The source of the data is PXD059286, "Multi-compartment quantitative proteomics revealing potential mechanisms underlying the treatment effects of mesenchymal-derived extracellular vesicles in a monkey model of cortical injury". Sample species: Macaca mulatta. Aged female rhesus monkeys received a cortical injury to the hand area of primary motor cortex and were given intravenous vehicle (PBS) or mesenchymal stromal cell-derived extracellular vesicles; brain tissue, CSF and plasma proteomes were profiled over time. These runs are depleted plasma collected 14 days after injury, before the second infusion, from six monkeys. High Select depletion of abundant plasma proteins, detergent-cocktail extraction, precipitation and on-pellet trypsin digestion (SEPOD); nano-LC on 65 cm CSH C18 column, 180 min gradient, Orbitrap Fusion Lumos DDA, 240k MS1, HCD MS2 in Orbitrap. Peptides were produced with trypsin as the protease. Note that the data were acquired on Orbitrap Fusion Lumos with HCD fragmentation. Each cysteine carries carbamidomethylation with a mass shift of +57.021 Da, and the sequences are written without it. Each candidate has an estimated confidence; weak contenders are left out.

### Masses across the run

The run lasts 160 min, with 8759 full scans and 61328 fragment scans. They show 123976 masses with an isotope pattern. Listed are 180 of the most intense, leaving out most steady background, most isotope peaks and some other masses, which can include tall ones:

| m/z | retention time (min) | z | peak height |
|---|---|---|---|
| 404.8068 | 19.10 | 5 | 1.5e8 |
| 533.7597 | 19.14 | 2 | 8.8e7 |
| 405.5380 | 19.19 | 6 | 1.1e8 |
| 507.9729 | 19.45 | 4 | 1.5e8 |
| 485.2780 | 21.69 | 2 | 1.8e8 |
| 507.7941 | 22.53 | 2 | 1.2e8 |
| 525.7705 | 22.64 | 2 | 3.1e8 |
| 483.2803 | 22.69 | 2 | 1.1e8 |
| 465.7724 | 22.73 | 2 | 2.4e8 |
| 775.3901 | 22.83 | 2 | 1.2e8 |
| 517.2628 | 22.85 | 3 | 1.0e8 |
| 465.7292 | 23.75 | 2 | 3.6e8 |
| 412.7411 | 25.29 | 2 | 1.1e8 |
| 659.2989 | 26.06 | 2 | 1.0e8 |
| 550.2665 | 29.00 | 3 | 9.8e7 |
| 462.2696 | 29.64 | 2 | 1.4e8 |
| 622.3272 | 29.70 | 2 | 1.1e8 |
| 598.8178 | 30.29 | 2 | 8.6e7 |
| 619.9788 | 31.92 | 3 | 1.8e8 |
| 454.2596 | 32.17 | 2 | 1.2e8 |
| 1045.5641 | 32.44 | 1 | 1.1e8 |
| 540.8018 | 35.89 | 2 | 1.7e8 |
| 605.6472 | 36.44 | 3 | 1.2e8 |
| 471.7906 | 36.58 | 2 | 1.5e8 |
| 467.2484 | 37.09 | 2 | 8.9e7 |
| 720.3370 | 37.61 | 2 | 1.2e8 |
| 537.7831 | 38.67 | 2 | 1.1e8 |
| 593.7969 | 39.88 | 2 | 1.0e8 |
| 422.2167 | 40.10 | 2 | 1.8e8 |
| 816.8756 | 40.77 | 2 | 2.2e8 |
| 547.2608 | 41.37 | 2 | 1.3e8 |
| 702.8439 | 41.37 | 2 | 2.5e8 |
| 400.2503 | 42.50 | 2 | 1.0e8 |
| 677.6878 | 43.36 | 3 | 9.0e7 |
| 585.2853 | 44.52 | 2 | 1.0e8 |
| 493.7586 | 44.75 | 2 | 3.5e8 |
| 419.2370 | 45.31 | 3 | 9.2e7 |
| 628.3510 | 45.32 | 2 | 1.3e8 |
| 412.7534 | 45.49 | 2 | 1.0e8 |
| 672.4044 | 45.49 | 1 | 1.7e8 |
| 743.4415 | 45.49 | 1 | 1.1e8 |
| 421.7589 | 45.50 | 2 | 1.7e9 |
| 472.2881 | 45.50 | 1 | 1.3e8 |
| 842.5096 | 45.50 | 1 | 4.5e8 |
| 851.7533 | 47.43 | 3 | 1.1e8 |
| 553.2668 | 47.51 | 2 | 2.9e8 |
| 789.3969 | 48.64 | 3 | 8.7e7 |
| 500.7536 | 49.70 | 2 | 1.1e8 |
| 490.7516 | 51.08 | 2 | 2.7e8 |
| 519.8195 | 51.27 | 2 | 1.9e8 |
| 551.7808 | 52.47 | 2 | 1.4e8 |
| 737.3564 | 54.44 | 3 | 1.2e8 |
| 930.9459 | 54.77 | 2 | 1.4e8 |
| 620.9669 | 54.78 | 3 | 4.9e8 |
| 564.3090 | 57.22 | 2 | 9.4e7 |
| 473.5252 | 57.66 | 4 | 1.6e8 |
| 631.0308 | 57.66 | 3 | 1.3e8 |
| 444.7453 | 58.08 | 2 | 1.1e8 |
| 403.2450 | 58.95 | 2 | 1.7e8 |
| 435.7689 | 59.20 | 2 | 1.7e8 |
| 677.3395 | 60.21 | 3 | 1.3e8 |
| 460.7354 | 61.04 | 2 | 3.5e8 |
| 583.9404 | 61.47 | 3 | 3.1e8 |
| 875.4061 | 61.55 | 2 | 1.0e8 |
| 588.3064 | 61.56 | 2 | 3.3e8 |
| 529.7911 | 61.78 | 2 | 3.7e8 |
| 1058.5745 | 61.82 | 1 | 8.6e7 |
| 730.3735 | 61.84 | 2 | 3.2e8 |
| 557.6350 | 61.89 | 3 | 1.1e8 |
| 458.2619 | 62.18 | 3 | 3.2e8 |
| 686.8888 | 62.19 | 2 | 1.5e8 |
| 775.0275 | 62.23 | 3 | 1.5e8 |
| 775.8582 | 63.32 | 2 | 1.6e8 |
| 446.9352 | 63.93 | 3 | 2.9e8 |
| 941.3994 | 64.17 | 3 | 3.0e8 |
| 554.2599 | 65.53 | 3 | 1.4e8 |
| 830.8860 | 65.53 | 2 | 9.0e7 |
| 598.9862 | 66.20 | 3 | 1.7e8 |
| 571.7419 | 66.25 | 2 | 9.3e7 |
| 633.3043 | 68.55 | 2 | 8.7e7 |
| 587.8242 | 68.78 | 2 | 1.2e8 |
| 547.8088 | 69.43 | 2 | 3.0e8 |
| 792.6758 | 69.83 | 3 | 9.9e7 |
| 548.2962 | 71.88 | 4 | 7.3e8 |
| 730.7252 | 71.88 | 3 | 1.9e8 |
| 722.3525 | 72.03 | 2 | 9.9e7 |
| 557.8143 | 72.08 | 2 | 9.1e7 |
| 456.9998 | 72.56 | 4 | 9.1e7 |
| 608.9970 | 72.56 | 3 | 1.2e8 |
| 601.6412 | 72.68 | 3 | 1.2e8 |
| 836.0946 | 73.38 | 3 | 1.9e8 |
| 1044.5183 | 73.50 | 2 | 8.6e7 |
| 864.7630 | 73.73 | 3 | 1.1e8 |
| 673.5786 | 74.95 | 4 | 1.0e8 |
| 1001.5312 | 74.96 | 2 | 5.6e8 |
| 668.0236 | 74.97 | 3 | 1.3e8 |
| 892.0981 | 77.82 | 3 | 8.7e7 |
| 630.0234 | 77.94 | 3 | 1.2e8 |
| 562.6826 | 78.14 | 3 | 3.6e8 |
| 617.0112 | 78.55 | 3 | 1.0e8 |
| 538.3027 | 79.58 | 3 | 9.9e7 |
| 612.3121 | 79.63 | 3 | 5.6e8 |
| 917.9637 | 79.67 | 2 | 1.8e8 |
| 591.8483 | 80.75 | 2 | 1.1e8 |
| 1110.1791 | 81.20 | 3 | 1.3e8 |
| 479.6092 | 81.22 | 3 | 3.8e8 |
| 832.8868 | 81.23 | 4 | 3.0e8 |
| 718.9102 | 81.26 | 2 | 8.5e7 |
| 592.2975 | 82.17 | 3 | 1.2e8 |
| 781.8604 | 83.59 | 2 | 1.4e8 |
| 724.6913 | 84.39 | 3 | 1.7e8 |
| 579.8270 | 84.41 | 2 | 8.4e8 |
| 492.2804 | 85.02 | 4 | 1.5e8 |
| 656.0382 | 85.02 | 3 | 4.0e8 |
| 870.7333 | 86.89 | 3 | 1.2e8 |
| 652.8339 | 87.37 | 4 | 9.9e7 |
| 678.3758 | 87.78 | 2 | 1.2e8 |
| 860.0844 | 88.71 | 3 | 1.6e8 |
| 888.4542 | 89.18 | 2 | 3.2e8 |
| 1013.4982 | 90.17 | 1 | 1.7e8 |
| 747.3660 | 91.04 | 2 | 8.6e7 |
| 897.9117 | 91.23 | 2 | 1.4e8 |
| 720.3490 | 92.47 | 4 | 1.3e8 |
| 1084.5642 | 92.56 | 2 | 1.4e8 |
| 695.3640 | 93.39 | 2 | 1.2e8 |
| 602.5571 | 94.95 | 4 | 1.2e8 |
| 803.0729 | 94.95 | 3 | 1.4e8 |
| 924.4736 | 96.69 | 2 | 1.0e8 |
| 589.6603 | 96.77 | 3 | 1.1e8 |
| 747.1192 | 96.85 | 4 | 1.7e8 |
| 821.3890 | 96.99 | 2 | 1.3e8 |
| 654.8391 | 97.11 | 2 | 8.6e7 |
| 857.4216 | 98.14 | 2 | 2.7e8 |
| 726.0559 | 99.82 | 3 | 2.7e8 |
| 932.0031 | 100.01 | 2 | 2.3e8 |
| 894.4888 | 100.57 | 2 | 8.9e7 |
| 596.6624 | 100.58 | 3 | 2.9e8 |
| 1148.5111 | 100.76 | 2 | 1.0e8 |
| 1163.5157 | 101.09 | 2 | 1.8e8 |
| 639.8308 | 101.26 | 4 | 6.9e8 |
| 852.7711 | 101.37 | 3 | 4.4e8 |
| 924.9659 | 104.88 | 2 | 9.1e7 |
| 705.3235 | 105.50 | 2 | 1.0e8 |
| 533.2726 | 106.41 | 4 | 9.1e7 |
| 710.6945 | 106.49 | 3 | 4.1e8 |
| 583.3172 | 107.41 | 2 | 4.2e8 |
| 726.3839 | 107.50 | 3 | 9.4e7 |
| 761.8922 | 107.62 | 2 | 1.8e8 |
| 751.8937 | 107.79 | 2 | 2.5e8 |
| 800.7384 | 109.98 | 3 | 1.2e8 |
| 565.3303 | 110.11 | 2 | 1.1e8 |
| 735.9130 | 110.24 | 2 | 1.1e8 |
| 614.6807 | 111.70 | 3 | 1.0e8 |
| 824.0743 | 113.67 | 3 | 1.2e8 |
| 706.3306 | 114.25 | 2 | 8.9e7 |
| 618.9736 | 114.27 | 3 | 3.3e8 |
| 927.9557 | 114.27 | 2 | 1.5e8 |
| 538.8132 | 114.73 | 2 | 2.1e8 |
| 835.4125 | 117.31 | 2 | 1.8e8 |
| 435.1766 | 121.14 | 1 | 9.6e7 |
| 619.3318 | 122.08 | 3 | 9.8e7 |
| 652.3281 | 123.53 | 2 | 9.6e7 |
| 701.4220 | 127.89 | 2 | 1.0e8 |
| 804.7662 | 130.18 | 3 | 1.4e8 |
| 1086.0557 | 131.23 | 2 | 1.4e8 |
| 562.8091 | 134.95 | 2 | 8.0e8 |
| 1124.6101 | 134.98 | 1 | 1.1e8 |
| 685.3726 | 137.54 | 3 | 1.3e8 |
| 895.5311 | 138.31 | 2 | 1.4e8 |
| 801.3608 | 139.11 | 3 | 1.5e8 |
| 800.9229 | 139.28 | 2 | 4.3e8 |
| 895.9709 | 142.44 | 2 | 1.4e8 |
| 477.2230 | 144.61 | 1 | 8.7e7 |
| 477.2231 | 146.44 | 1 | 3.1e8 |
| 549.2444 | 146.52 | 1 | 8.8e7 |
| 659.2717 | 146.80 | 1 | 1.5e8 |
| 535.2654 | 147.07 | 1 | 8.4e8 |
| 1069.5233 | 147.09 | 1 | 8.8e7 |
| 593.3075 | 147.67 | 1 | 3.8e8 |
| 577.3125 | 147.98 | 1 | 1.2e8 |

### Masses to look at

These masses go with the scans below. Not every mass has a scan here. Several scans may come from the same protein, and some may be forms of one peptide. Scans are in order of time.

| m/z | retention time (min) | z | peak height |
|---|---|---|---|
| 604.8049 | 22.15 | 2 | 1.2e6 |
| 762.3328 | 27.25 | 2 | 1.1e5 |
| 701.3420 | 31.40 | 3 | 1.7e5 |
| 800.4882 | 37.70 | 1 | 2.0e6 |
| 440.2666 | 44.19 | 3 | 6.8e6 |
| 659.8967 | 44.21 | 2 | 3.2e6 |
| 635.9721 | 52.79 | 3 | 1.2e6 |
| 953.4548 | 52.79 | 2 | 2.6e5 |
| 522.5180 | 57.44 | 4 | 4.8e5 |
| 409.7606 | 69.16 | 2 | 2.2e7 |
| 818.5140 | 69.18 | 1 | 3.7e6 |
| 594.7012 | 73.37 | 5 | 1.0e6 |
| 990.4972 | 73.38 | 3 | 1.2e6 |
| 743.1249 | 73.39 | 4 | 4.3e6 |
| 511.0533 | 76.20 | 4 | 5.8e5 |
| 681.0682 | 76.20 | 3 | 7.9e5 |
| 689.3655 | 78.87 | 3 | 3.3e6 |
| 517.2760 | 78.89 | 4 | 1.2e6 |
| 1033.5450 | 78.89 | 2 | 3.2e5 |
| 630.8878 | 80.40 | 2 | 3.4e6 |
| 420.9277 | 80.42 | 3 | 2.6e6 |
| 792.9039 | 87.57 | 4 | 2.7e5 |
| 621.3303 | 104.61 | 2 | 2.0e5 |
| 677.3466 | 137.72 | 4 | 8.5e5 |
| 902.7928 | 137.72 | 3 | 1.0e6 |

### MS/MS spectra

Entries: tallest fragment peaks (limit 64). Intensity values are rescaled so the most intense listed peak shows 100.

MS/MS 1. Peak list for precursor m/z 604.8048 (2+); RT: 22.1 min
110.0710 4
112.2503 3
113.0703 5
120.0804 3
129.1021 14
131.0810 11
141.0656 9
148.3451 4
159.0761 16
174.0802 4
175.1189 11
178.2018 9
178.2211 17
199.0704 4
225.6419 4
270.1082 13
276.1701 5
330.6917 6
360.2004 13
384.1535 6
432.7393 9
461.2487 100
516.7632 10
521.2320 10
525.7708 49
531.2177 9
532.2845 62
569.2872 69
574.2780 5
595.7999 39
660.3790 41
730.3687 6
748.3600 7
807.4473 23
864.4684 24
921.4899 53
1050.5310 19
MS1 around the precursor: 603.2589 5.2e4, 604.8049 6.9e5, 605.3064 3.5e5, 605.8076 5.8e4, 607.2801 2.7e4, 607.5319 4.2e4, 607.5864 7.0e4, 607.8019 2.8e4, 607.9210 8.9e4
Possible peptides: {"ASEPNHVELGR": "75%", "anything else": "25%"}
From: Vacuolar protein sorting-associated protein 18 homolog (VPS18, F7G761), if the peptide is right
Ions assigned:
175.12,y1
921.49,y8
461.25,y8^2
1050.53,y9
525.77,y9^2
569.29,y10^2
159.08,b2
516.76,y9-H2O^2
141.07,b2-H2O
270.11,b3-H2O
131.08,a2
595.80,parent-H2O^2
110.07,imm(H)

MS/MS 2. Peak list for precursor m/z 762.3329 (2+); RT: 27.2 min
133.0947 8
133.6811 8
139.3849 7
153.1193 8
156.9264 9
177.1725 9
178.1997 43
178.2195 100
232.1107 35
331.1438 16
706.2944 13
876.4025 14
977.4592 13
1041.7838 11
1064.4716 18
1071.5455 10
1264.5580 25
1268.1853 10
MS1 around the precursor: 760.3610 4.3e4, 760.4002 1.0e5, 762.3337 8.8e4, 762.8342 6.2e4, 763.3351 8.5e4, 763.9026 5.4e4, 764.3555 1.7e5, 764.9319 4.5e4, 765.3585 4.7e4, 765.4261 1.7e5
Possible peptides: {"CVAESTAVCRAQGD": "90%"}
From: VWFD domain-containing protein (EGK_10612, G7NNL6)
Ions assigned:
706.29,y6
876.40,y8
977.46,y9
1064.47,y10
1264.56,y12
331.14,b3
232.11,a2

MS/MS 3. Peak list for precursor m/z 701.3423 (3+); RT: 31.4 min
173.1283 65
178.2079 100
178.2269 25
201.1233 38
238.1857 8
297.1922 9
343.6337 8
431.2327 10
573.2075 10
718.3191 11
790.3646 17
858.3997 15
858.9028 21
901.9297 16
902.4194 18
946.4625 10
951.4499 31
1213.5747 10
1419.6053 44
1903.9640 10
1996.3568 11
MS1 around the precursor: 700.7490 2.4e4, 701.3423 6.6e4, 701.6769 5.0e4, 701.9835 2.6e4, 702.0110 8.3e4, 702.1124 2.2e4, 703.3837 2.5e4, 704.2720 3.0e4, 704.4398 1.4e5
Possible peptides: {"TVVSPAKPSCEGVQCAAGQR": "90%"}
From: VWFD domain-containing protein (EGK_10612, G7NNL6)
Ions assigned:
431.23,y4
790.36,y7
946.46,y9
1419.61,y13
858.40,y16^2
901.93,y17^2
951.45,y18^2
201.12,b2
1213.57,b12
173.13,a2
297.19,int. PAK
858.90,y16^2 iso1

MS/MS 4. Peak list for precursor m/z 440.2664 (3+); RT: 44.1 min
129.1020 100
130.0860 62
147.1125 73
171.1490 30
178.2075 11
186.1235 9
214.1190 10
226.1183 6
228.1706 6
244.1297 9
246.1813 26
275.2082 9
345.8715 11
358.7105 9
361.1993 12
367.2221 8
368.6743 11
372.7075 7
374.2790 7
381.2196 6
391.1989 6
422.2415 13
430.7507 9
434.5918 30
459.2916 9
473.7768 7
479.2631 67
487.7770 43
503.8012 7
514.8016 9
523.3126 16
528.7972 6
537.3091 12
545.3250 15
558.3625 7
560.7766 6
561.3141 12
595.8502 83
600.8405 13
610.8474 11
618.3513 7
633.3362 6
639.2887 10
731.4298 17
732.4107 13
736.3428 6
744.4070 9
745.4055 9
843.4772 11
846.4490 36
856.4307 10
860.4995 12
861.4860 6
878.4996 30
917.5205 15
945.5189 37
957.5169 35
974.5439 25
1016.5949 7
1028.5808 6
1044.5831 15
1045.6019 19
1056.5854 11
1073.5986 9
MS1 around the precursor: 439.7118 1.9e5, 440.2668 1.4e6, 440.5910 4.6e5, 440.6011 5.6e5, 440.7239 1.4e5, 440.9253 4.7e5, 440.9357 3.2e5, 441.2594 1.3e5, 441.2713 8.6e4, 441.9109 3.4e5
Possible peptides: {"KTDRFLVNVVK": "99%"}
From: Alpha-albumin (EGK_15801, G7MT38)
Ions assigned:
147.11,y1
246.18,y2
459.29,y4
558.36,y5
545.33,y9^2
595.85,y10^2
381.22,b6^2
860.50,b7
430.75,b7^2
974.54,b8
487.78,b8^2
1073.60,b9
537.31,b9^2
129.10,y1-H2O
130.09,y1-NH3
228.17,y2-H2O
744.41,b6-NH3
372.71,b6-NH3^2
843.48,b7-NH3
422.24,b7-NH3^2
957.52,b8-NH3
479.26,b8-NH3^2
1056.59,b9-NH3
528.80,b9-NH3^2
434.59,parent-NH3^3
186.12,int. VN-CO
214.12,int. VN

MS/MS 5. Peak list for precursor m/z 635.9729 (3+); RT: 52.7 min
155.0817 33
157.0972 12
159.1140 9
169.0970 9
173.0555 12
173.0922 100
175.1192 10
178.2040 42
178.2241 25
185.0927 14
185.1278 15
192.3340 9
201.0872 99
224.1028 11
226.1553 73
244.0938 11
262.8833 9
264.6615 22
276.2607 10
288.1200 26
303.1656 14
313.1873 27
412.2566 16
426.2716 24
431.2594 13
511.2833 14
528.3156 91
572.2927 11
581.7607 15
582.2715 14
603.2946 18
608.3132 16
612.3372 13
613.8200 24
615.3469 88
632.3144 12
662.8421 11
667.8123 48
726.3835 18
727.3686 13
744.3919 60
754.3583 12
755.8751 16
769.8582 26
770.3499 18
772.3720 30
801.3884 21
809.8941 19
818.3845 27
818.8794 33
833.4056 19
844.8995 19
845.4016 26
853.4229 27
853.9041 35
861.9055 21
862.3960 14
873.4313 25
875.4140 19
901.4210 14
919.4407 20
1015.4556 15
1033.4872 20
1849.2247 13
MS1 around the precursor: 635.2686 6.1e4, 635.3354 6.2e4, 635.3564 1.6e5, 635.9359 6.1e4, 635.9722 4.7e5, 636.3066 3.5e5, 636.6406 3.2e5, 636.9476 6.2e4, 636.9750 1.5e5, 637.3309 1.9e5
Possible peptides: {"AESPKVCFNEESPKIGN": "99%"}
From: Alpha-albumin (EGK_15801, G7MT38)
Ions assigned:
303.17,y3
431.26,y4
528.32,y5
264.66,y5^2
615.35,y6
744.39,y7
873.43,y8
809.89,y14^2
853.42,y15^2
201.09,b2
288.12,b3
612.34,b6
772.37,b7
919.44,b8
1033.49,b9
581.76,b10^2
173.06,y2-NH3
511.28,y5-NH3
726.38,y7-H2O
727.37,y7-NH3
801.39,y14-NH3^2
844.90,y15-NH3^2
754.36,b7-H2O
901.42,b8-H2O
1015.46,b9-H2O
173.09,a2
157.10,int. SP-CO
185.09,int. SP
226.16,int. PK
244.09,int. NE
313.19,int. SPK
412.26,int. SPKV
426.27,int. SPKI
845.40,y15-NH3^2 iso1

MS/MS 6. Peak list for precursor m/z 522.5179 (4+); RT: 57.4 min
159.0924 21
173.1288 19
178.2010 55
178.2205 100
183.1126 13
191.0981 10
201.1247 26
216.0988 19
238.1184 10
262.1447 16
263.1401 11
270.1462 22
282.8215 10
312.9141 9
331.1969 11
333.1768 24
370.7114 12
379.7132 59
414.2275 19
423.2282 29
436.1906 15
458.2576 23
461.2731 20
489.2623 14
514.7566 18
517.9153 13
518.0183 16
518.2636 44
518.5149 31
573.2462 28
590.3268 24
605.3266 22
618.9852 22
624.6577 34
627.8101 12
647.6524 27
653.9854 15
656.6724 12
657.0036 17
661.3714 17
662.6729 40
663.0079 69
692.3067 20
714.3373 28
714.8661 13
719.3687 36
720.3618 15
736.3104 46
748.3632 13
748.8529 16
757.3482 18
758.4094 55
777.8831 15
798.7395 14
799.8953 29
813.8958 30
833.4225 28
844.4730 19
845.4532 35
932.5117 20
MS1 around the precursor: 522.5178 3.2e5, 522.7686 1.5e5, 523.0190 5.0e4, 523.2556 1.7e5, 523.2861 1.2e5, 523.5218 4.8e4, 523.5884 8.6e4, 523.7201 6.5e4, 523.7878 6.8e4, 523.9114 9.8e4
Possible peptides: {"TNFAFRRPCFESLKADK": "99%"}
From: Alpha-albumin (EGK_15801, G7MT38)
Ions assigned:
333.18,y3
461.27,y4
331.20,y6^2
624.66,y15^3
662.67,y16^3
216.10,b2
757.35,b12^2
813.90,b13^2
647.65,b16^3
719.37,b6-H2O
518.02,parent-H2O^4
518.26,parent-NH3^4
458.26,int. ESLK
518.51,parent-NH3^4 iso1
663.01,y16^3 iso1

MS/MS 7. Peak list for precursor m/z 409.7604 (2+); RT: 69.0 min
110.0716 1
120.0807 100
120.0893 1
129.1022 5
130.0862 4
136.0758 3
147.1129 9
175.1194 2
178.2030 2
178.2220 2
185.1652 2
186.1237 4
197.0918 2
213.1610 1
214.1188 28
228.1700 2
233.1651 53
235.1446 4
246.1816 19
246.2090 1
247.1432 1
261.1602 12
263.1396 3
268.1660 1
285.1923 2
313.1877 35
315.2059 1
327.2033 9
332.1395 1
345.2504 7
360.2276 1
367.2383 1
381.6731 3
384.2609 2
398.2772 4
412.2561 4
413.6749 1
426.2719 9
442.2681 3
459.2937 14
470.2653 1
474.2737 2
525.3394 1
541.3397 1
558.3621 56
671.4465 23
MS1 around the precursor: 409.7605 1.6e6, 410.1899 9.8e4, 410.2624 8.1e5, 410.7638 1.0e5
Compared with scan 4, the neutral mass is about 500.27 Da lighter. Recurring here: scan 4's y1, y2, y4 and y5. Shifted by that mass: scan 4's b7 to 360.23 (b3 here), b8 to 474.27 (b4 here).
Possible peptides: {"FLVNVVK": "99%"}
From: Alpha-albumin (EGK_15801, G7MT38)
Ions assigned:
147.11,y1
246.18,y2
345.25,y3
459.29,y4
558.36,y5
671.45,y6
261.16,b2
360.23,b3
474.27,b4
129.10,y1-H2O
130.09,y1-NH3
228.17,y2-H2O
442.27,y4-NH3
541.34,y5-NH3
233.17,a2
185.17,int. LV-CO
186.12,int. VN-CO
213.16,int. LV
214.12,int. VN
313.19,int. VNV
327.20,int. LVN
412.26,int. VNVV
426.27,int. LVNV
120.08,imm(F)

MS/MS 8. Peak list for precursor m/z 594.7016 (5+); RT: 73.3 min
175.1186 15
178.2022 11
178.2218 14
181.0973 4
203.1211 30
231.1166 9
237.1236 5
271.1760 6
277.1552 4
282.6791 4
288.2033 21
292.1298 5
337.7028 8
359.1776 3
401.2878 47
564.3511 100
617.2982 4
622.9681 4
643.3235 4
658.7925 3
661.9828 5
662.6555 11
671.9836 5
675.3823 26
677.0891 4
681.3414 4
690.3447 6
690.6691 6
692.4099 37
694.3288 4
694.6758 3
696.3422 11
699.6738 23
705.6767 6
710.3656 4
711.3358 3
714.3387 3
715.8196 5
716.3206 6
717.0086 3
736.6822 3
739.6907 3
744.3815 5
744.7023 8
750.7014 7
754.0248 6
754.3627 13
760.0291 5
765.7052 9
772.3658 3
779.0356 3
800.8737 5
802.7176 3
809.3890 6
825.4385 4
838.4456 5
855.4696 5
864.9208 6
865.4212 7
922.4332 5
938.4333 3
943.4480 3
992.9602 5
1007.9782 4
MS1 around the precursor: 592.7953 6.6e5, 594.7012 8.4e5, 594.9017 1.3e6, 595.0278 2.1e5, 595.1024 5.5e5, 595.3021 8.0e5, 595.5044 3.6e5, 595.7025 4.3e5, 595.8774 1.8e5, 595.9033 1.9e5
Possible peptides: {"MVQQECKHFQNLGKDGLTYQYLIR": "99%"}
From: Alpha-albumin (EGK_15801, G7MT38)
Ions assigned:
175.12,y1
288.20,y2
401.29,y3
564.35,y4
282.68,y4^2
692.41,y5
855.47,y6
231.12,b2
359.18,b3
658.79,b10^2
715.82,b11^2
772.37,b12^2
800.87,b13^2
864.92,b14^2
922.43,b15^2
705.68,b18^3
760.03,b19^3
802.72,b20^3
271.18,y2-NH3
675.38,y5-NH3
838.45,y6-NH3
203.12,a2
277.16,int. YL
292.13,int. YQ
716.32,b11^2 iso1
865.42,b14^2 iso1

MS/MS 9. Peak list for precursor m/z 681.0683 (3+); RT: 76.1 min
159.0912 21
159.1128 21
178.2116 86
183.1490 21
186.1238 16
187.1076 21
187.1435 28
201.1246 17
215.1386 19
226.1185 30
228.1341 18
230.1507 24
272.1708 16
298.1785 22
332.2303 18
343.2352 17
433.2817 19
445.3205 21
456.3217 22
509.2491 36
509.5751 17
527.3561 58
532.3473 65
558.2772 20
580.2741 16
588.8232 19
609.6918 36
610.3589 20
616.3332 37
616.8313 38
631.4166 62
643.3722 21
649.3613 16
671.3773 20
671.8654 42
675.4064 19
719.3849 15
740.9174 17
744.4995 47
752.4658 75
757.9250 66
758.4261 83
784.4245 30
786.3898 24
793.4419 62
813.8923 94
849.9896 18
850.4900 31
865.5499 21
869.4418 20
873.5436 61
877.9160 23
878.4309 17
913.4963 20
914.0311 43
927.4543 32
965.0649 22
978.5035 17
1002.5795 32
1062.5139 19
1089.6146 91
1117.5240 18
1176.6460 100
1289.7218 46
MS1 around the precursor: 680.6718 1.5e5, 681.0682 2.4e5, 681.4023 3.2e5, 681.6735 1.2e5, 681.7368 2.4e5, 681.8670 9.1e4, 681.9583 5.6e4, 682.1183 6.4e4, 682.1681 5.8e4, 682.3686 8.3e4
Possible peptides: {"LTKIAPQLSSEELVSLGKK": "99%"}
From: Alpha-albumin (EGK_15801, G7MT38)
Ions assigned:
332.23,y3
445.32,y4
532.35,y5
631.42,y6
744.50,y7
873.54,y8
1002.58,y9
1089.61,y10
1176.65,y11
588.82,y11^2
1289.72,y12
757.93,y14^2
793.44,y15^2
849.99,y16^2
914.03,y17^2
609.69,y17^3
643.37,y18^3
215.14,b2
343.24,b3
456.32,b4
527.36,b5
752.47,b7
865.55,b8
433.28,b8^2
649.36,b12^2
187.14,a2
159.11,int. VS-CO
186.12,int. GK
187.11,int. VS
201.12,int. LS
226.12,int. PQ
230.15,int. TK
758.43,y14^2 iso1
850.49,y16^2 iso1

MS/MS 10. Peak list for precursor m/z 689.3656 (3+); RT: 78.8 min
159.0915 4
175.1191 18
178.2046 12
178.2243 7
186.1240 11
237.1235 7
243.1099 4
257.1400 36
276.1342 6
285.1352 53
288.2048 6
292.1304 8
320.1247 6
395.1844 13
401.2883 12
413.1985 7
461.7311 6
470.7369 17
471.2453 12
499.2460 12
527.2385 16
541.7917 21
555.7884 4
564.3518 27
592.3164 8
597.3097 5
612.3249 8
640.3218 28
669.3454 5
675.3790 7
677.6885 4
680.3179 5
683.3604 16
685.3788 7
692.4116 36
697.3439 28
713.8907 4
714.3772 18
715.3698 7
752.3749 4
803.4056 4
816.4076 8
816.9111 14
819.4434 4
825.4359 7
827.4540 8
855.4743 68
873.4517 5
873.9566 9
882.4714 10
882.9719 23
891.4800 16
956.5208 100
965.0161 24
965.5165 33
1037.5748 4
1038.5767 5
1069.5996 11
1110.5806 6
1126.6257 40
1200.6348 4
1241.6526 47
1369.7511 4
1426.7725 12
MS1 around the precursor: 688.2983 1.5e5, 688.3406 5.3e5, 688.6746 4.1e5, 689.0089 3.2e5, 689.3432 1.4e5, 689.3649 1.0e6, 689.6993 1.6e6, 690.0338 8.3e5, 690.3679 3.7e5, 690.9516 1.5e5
Against scan 8, the neutral mass is about 903.40 Da lighter. The peaks in common include scan 8's y1, y2, y3, y4, y5 and y6. Moved by the same mass, divided by the ion's charge: scan 8's b15^2 to 470.74 (b8^2 here).
Possible peptides: {"HFQNLGKDGLTYQYLIR": "99%"}
From: Alpha-albumin (EGK_15801, G7MT38)
Ions assigned:
175.12,y1
288.20,y2
401.29,y3
564.35,y4
692.41,y5
855.47,y6
956.52,y7
1069.60,y8
1126.63,y9
1241.65,y10
1369.75,y11
685.38,y11^2
1426.77,y12
713.89,y12^2
827.45,y14^2
891.48,y15^2
965.02,y16^2
285.14,b2
413.20,b3
527.24,b4
640.32,b5
697.34,b6
825.44,b7
470.74,b8^2
499.25,b9^2
1110.58,b10
555.79,b10^2
675.38,y5-NH3
612.32,y10-H2O^2
882.47,y15-H2O^2
882.97,y15-NH3^2
395.18,b3-H2O
680.32,b6-NH3
461.73,b8-H2O^2
597.31,b11-H2O^2
257.14,a2
669.35,a6
683.36,parent-H2O^3
186.12,int. GK
243.11,int. QN
276.13,int. FQ
292.13,int. YQ
965.52,y16^2 iso1

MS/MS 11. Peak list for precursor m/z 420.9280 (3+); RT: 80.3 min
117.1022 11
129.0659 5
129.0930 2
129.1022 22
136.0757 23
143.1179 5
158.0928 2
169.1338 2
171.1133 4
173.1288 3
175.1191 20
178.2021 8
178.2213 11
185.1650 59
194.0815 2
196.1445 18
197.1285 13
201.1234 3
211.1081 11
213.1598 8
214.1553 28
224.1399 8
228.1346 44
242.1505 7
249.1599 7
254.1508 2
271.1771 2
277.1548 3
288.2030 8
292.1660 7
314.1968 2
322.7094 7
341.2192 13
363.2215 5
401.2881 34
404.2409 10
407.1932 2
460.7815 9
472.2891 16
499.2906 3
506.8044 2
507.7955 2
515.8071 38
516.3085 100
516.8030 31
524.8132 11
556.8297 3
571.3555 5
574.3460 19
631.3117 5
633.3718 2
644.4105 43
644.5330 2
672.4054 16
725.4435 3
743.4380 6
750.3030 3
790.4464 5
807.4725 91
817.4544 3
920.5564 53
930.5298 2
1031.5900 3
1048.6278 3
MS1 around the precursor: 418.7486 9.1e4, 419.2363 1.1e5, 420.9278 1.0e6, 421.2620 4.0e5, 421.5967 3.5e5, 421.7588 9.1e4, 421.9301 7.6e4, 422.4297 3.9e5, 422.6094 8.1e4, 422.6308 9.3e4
Possible peptides: {"IVQIYKDLLR": "99%"}
From: Alpha-albumin (EGK_15801, G7MT38)
Ions assigned:
175.12,y1
288.20,y2
401.29,y3
644.41,y5
322.71,y5^2
807.47,y6
404.24,y6^2
920.56,y7
460.78,y7^2
524.81,y8^2
574.35,y9^2
213.16,b2
341.22,b3
158.09,y1-NH3
271.18,y2-NH3
499.29,y4-NH3
314.20,y5-NH3^2
790.45,y6-NH3
1031.59,y8-NH3
515.81,y8-H2O^2
185.17,a2
214.16,int. QI-CO
228.13,int. VQ
242.15,int. QI
249.16,int. IY-CO
277.15,int. IY
292.17,int. YK
407.19,int. YKD
136.08,imm(Y)
Probable co-eluting peptide: VATVSLPR (2+), giving b2 171.11, y4 472.29, y5 571.36, y6 672.41, y7 743.44

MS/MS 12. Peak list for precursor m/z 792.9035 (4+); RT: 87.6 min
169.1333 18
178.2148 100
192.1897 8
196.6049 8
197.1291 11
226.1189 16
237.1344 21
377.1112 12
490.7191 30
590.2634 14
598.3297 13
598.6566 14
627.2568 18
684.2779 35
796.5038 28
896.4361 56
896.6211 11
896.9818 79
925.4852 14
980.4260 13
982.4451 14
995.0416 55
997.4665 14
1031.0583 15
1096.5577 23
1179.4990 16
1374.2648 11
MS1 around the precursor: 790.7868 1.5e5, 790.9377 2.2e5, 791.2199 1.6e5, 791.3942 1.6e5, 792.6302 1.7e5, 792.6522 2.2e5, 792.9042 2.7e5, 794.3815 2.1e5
Possible peptides: {"HDTCLGPQAQAPVPVDFCQHLPKPVTVR picked at isotope +1": "90%"}
From: ADAM metallopeptidase with thrombospondin type 1 motif 13 (ADAMTS13, F6R6A8)
Ions assigned:
796.50,y7
896.98,y15^2
598.33,y15^3
995.04,y17^2
627.26,b5
684.28,b6
980.43,b9
490.72,b9^2
590.26,b11^2
169.13,int. PV-CO
197.13,int. PV
226.12,int. PQ
377.11,int. DTC

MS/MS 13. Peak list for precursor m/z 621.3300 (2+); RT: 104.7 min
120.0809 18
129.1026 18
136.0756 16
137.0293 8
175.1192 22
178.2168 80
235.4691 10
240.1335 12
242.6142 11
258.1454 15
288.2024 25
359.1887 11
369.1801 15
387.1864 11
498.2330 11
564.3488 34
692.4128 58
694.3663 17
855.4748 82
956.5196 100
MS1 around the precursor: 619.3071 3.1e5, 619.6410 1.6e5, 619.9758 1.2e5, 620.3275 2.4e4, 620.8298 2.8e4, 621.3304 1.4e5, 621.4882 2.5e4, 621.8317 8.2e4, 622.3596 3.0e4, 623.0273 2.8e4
Relative to scan 10, the neutral mass is about 824.43 Da lighter. Shared peaks include that scan's y1, y2, y4, y5, y6 and y7.
Possible peptides: {"DGLTYQYLIR": "99%"}
From: Alpha-albumin (EGK_15801, G7MT38)
Ions assigned:
175.12,y1
288.20,y2
564.35,y4
692.41,y5
855.47,y6
956.52,y7
387.19,b4
369.18,b4-H2O
258.15,a3
136.08,imm(Y)

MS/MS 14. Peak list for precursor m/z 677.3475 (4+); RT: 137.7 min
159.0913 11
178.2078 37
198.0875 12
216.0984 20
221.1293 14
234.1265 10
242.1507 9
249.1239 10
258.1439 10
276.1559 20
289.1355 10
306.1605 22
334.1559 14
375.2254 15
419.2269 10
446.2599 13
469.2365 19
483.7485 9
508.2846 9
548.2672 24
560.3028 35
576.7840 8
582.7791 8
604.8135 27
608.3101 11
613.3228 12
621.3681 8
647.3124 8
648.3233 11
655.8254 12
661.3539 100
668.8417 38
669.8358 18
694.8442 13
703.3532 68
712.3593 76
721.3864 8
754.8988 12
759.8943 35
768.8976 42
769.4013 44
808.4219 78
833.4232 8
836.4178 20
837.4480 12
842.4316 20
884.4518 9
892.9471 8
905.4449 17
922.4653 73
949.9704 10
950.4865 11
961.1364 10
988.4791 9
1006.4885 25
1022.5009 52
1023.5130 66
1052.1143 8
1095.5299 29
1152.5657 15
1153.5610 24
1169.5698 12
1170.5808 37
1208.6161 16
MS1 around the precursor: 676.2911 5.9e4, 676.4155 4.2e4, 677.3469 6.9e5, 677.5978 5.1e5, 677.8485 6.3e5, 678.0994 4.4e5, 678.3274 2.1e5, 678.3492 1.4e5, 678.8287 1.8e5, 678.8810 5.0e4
Possible peptides: {"LKHELTDEELQSLFTNFTNAVEK": "99%"}
From: Alpha-albumin (EGK_15801, G7MT38)
Ions assigned:
276.16,y2
375.23,y3
446.26,y4
560.30,y5
661.35,y6
808.42,y7
922.47,y8
1023.51,y9
1170.58,y10
508.28,b4
621.37,b5
837.45,b7
419.23,b7^2
483.75,b8^2
1095.53,b9
548.27,b9^2
1208.62,b10
604.81,b10^2
668.84,b11^2
712.36,b12^2
768.90,b13^2
842.43,b14^2
892.95,b15^2
949.97,b16^2
258.14,y2-H2O
905.44,y8-NH3
1006.49,y9-NH3
1152.57,y10-H2O
1153.56,y10-NH3
576.78,y10-H2O^2
703.35,b12-H2O^2
759.89,b13-H2O^2
833.42,b14-H2O^2
884.45,b15-NH3^2
198.09,int. QS-H2O
216.10,int. QS
221.13,int. FT-CO
242.15,int. LQ
249.12,int. FT
769.40,b13^2 iso1
Probable co-eluting peptide: WFWDLATGTMK (2+), giving b2 334.16, y6 608.31, y7 721.39, y8 836.42, y9 1022.50, y10 1169.57

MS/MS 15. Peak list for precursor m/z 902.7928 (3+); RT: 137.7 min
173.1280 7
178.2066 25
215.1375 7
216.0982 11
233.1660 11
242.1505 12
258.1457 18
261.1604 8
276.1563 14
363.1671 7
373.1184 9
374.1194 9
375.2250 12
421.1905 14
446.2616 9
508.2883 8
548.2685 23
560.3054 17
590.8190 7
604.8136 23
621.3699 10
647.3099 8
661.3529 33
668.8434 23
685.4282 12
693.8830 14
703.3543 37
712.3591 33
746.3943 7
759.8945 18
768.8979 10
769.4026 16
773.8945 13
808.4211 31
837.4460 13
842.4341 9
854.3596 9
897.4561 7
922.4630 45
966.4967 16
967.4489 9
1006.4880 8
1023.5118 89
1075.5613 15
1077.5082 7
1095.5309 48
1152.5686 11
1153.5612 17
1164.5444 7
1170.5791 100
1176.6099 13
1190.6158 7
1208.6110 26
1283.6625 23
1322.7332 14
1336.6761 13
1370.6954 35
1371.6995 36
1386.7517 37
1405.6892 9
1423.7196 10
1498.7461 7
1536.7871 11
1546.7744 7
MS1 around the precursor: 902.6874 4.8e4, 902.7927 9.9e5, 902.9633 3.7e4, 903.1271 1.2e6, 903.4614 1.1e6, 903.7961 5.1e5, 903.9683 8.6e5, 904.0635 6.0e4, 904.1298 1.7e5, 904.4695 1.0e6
The same neutral mass as scan 14, at another charge and at about the same time. Shared peaks include that scan's y3, y4, y5, y6, y7, y8, y9 and y10.
Possible peptides: {"LKHELTDEELQSLFTNFTNAVEK": "99%"}
From: Alpha-albumin (EGK_15801, G7MT38)
Ions assigned:
276.16,y2
375.23,y3
446.26,y4
560.31,y5
661.35,y6
808.42,y7
922.46,y8
1023.51,y9
1170.58,y10
1283.66,y11
1370.70,y12
1498.75,y13
508.29,b4
621.37,b5
837.45,b7
966.50,b8
1095.53,b9
548.27,b9^2
1208.61,b10
604.81,b10^2
1336.68,b11
668.84,b11^2
1423.72,b12
712.36,b12^2
1536.79,b13
768.90,b13^2
842.43,b14^2
258.15,y2-H2O
1006.49,y9-NH3
1152.57,y10-H2O
1153.56,y10-NH3
1077.51,b9-H2O
1190.62,b10-H2O
1405.69,b12-H2O
703.35,b12-H2O^2
759.89,b13-H2O^2
215.14,int. LT
216.10,int. QS
233.17,int. LF-CO
242.15,int. LQ
261.16,int. LF
363.17,int. FTN
374.12,int. DEE
769.40,b13^2 iso1
1371.70,y12 iso1

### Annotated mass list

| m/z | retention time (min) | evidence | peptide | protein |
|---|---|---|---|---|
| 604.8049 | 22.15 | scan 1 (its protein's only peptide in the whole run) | ASEPNHVELGR (uncertain) | VPS18, if the peptide is right (rests on one peptide) |
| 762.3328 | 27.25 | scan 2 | CVAESTAVCRAQGD | VWFD domain-containing protein (G7NNL6) |
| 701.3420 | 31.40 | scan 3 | TVVSPAKPSCEGVQCAAGQR | VWFD domain-containing protein (G7NNL6) |
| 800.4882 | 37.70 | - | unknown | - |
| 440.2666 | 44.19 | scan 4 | KTDRFLVNVVK | Alpha-albumin (G7MT38) |
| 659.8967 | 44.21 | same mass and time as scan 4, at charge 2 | KTDRFLVNVVK | Alpha-albumin (G7MT38) |
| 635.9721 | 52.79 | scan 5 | AESPKVCFNEESPKIGN | Alpha-albumin (G7MT38) |
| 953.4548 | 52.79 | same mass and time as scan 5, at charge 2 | AESPKVCFNEESPKIGN | Alpha-albumin (G7MT38) |
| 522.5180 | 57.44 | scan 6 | TNFAFRRPCFESLKADK | Alpha-albumin (G7MT38) |
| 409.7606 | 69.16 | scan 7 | FLVNVVK | Alpha-albumin (G7MT38) |
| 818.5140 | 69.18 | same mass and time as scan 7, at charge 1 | FLVNVVK | Alpha-albumin (G7MT38) |
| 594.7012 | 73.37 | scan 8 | MVQQECKHFQNLGKDGLTYQYLIR | Alpha-albumin (G7MT38) |
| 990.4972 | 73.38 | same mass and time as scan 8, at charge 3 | MVQQECKHFQNLGKDGLTYQYLIR | Alpha-albumin (G7MT38) |
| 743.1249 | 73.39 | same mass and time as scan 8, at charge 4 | MVQQECKHFQNLGKDGLTYQYLIR | Alpha-albumin (G7MT38) |
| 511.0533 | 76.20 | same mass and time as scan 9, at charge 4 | LTKIAPQLSSEELVSLGKK | Alpha-albumin (G7MT38) |
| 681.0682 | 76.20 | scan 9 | LTKIAPQLSSEELVSLGKK | Alpha-albumin (G7MT38) |
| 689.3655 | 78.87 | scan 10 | HFQNLGKDGLTYQYLIR | Alpha-albumin (G7MT38) |
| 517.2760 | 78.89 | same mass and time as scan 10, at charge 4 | HFQNLGKDGLTYQYLIR | Alpha-albumin (G7MT38) |
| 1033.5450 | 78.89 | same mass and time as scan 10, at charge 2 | HFQNLGKDGLTYQYLIR | Alpha-albumin (G7MT38) |
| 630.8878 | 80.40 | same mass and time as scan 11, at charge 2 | IVQIYKDLLR | Alpha-albumin (G7MT38) |
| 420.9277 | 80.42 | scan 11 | IVQIYKDLLR | Alpha-albumin (G7MT38) |
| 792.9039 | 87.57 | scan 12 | HDTCLGPQAQAPVPVDFCQHLPKPVTVR picked at isotope +1 | ADAMTS13 |
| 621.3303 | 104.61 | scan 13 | DGLTYQYLIR | Alpha-albumin (G7MT38) |
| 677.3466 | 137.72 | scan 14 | LKHELTDEELQSLFTNFTNAVEK | Alpha-albumin (G7MT38) |
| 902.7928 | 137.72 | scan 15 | LKHELTDEELQSLFTNFTNAVEK | Alpha-albumin (G7MT38) |

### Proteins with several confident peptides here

- Scans 2 and 3: 2 peptides of VWFD domain-containing protein (EGK_10612, G7NNL6). These scans cover residues 460-479 and 489-502 of its 1721 residues.
- Scans 4, 5, 6, 7, 8, 9, 10, 11, 13, 14 and 15: 10 peptides of Alpha-albumin (EGK_15801, G7MT38). These scans cover residues 370-379, 408-450, 498-514, 543-576 and 580-596 of its 596 residues.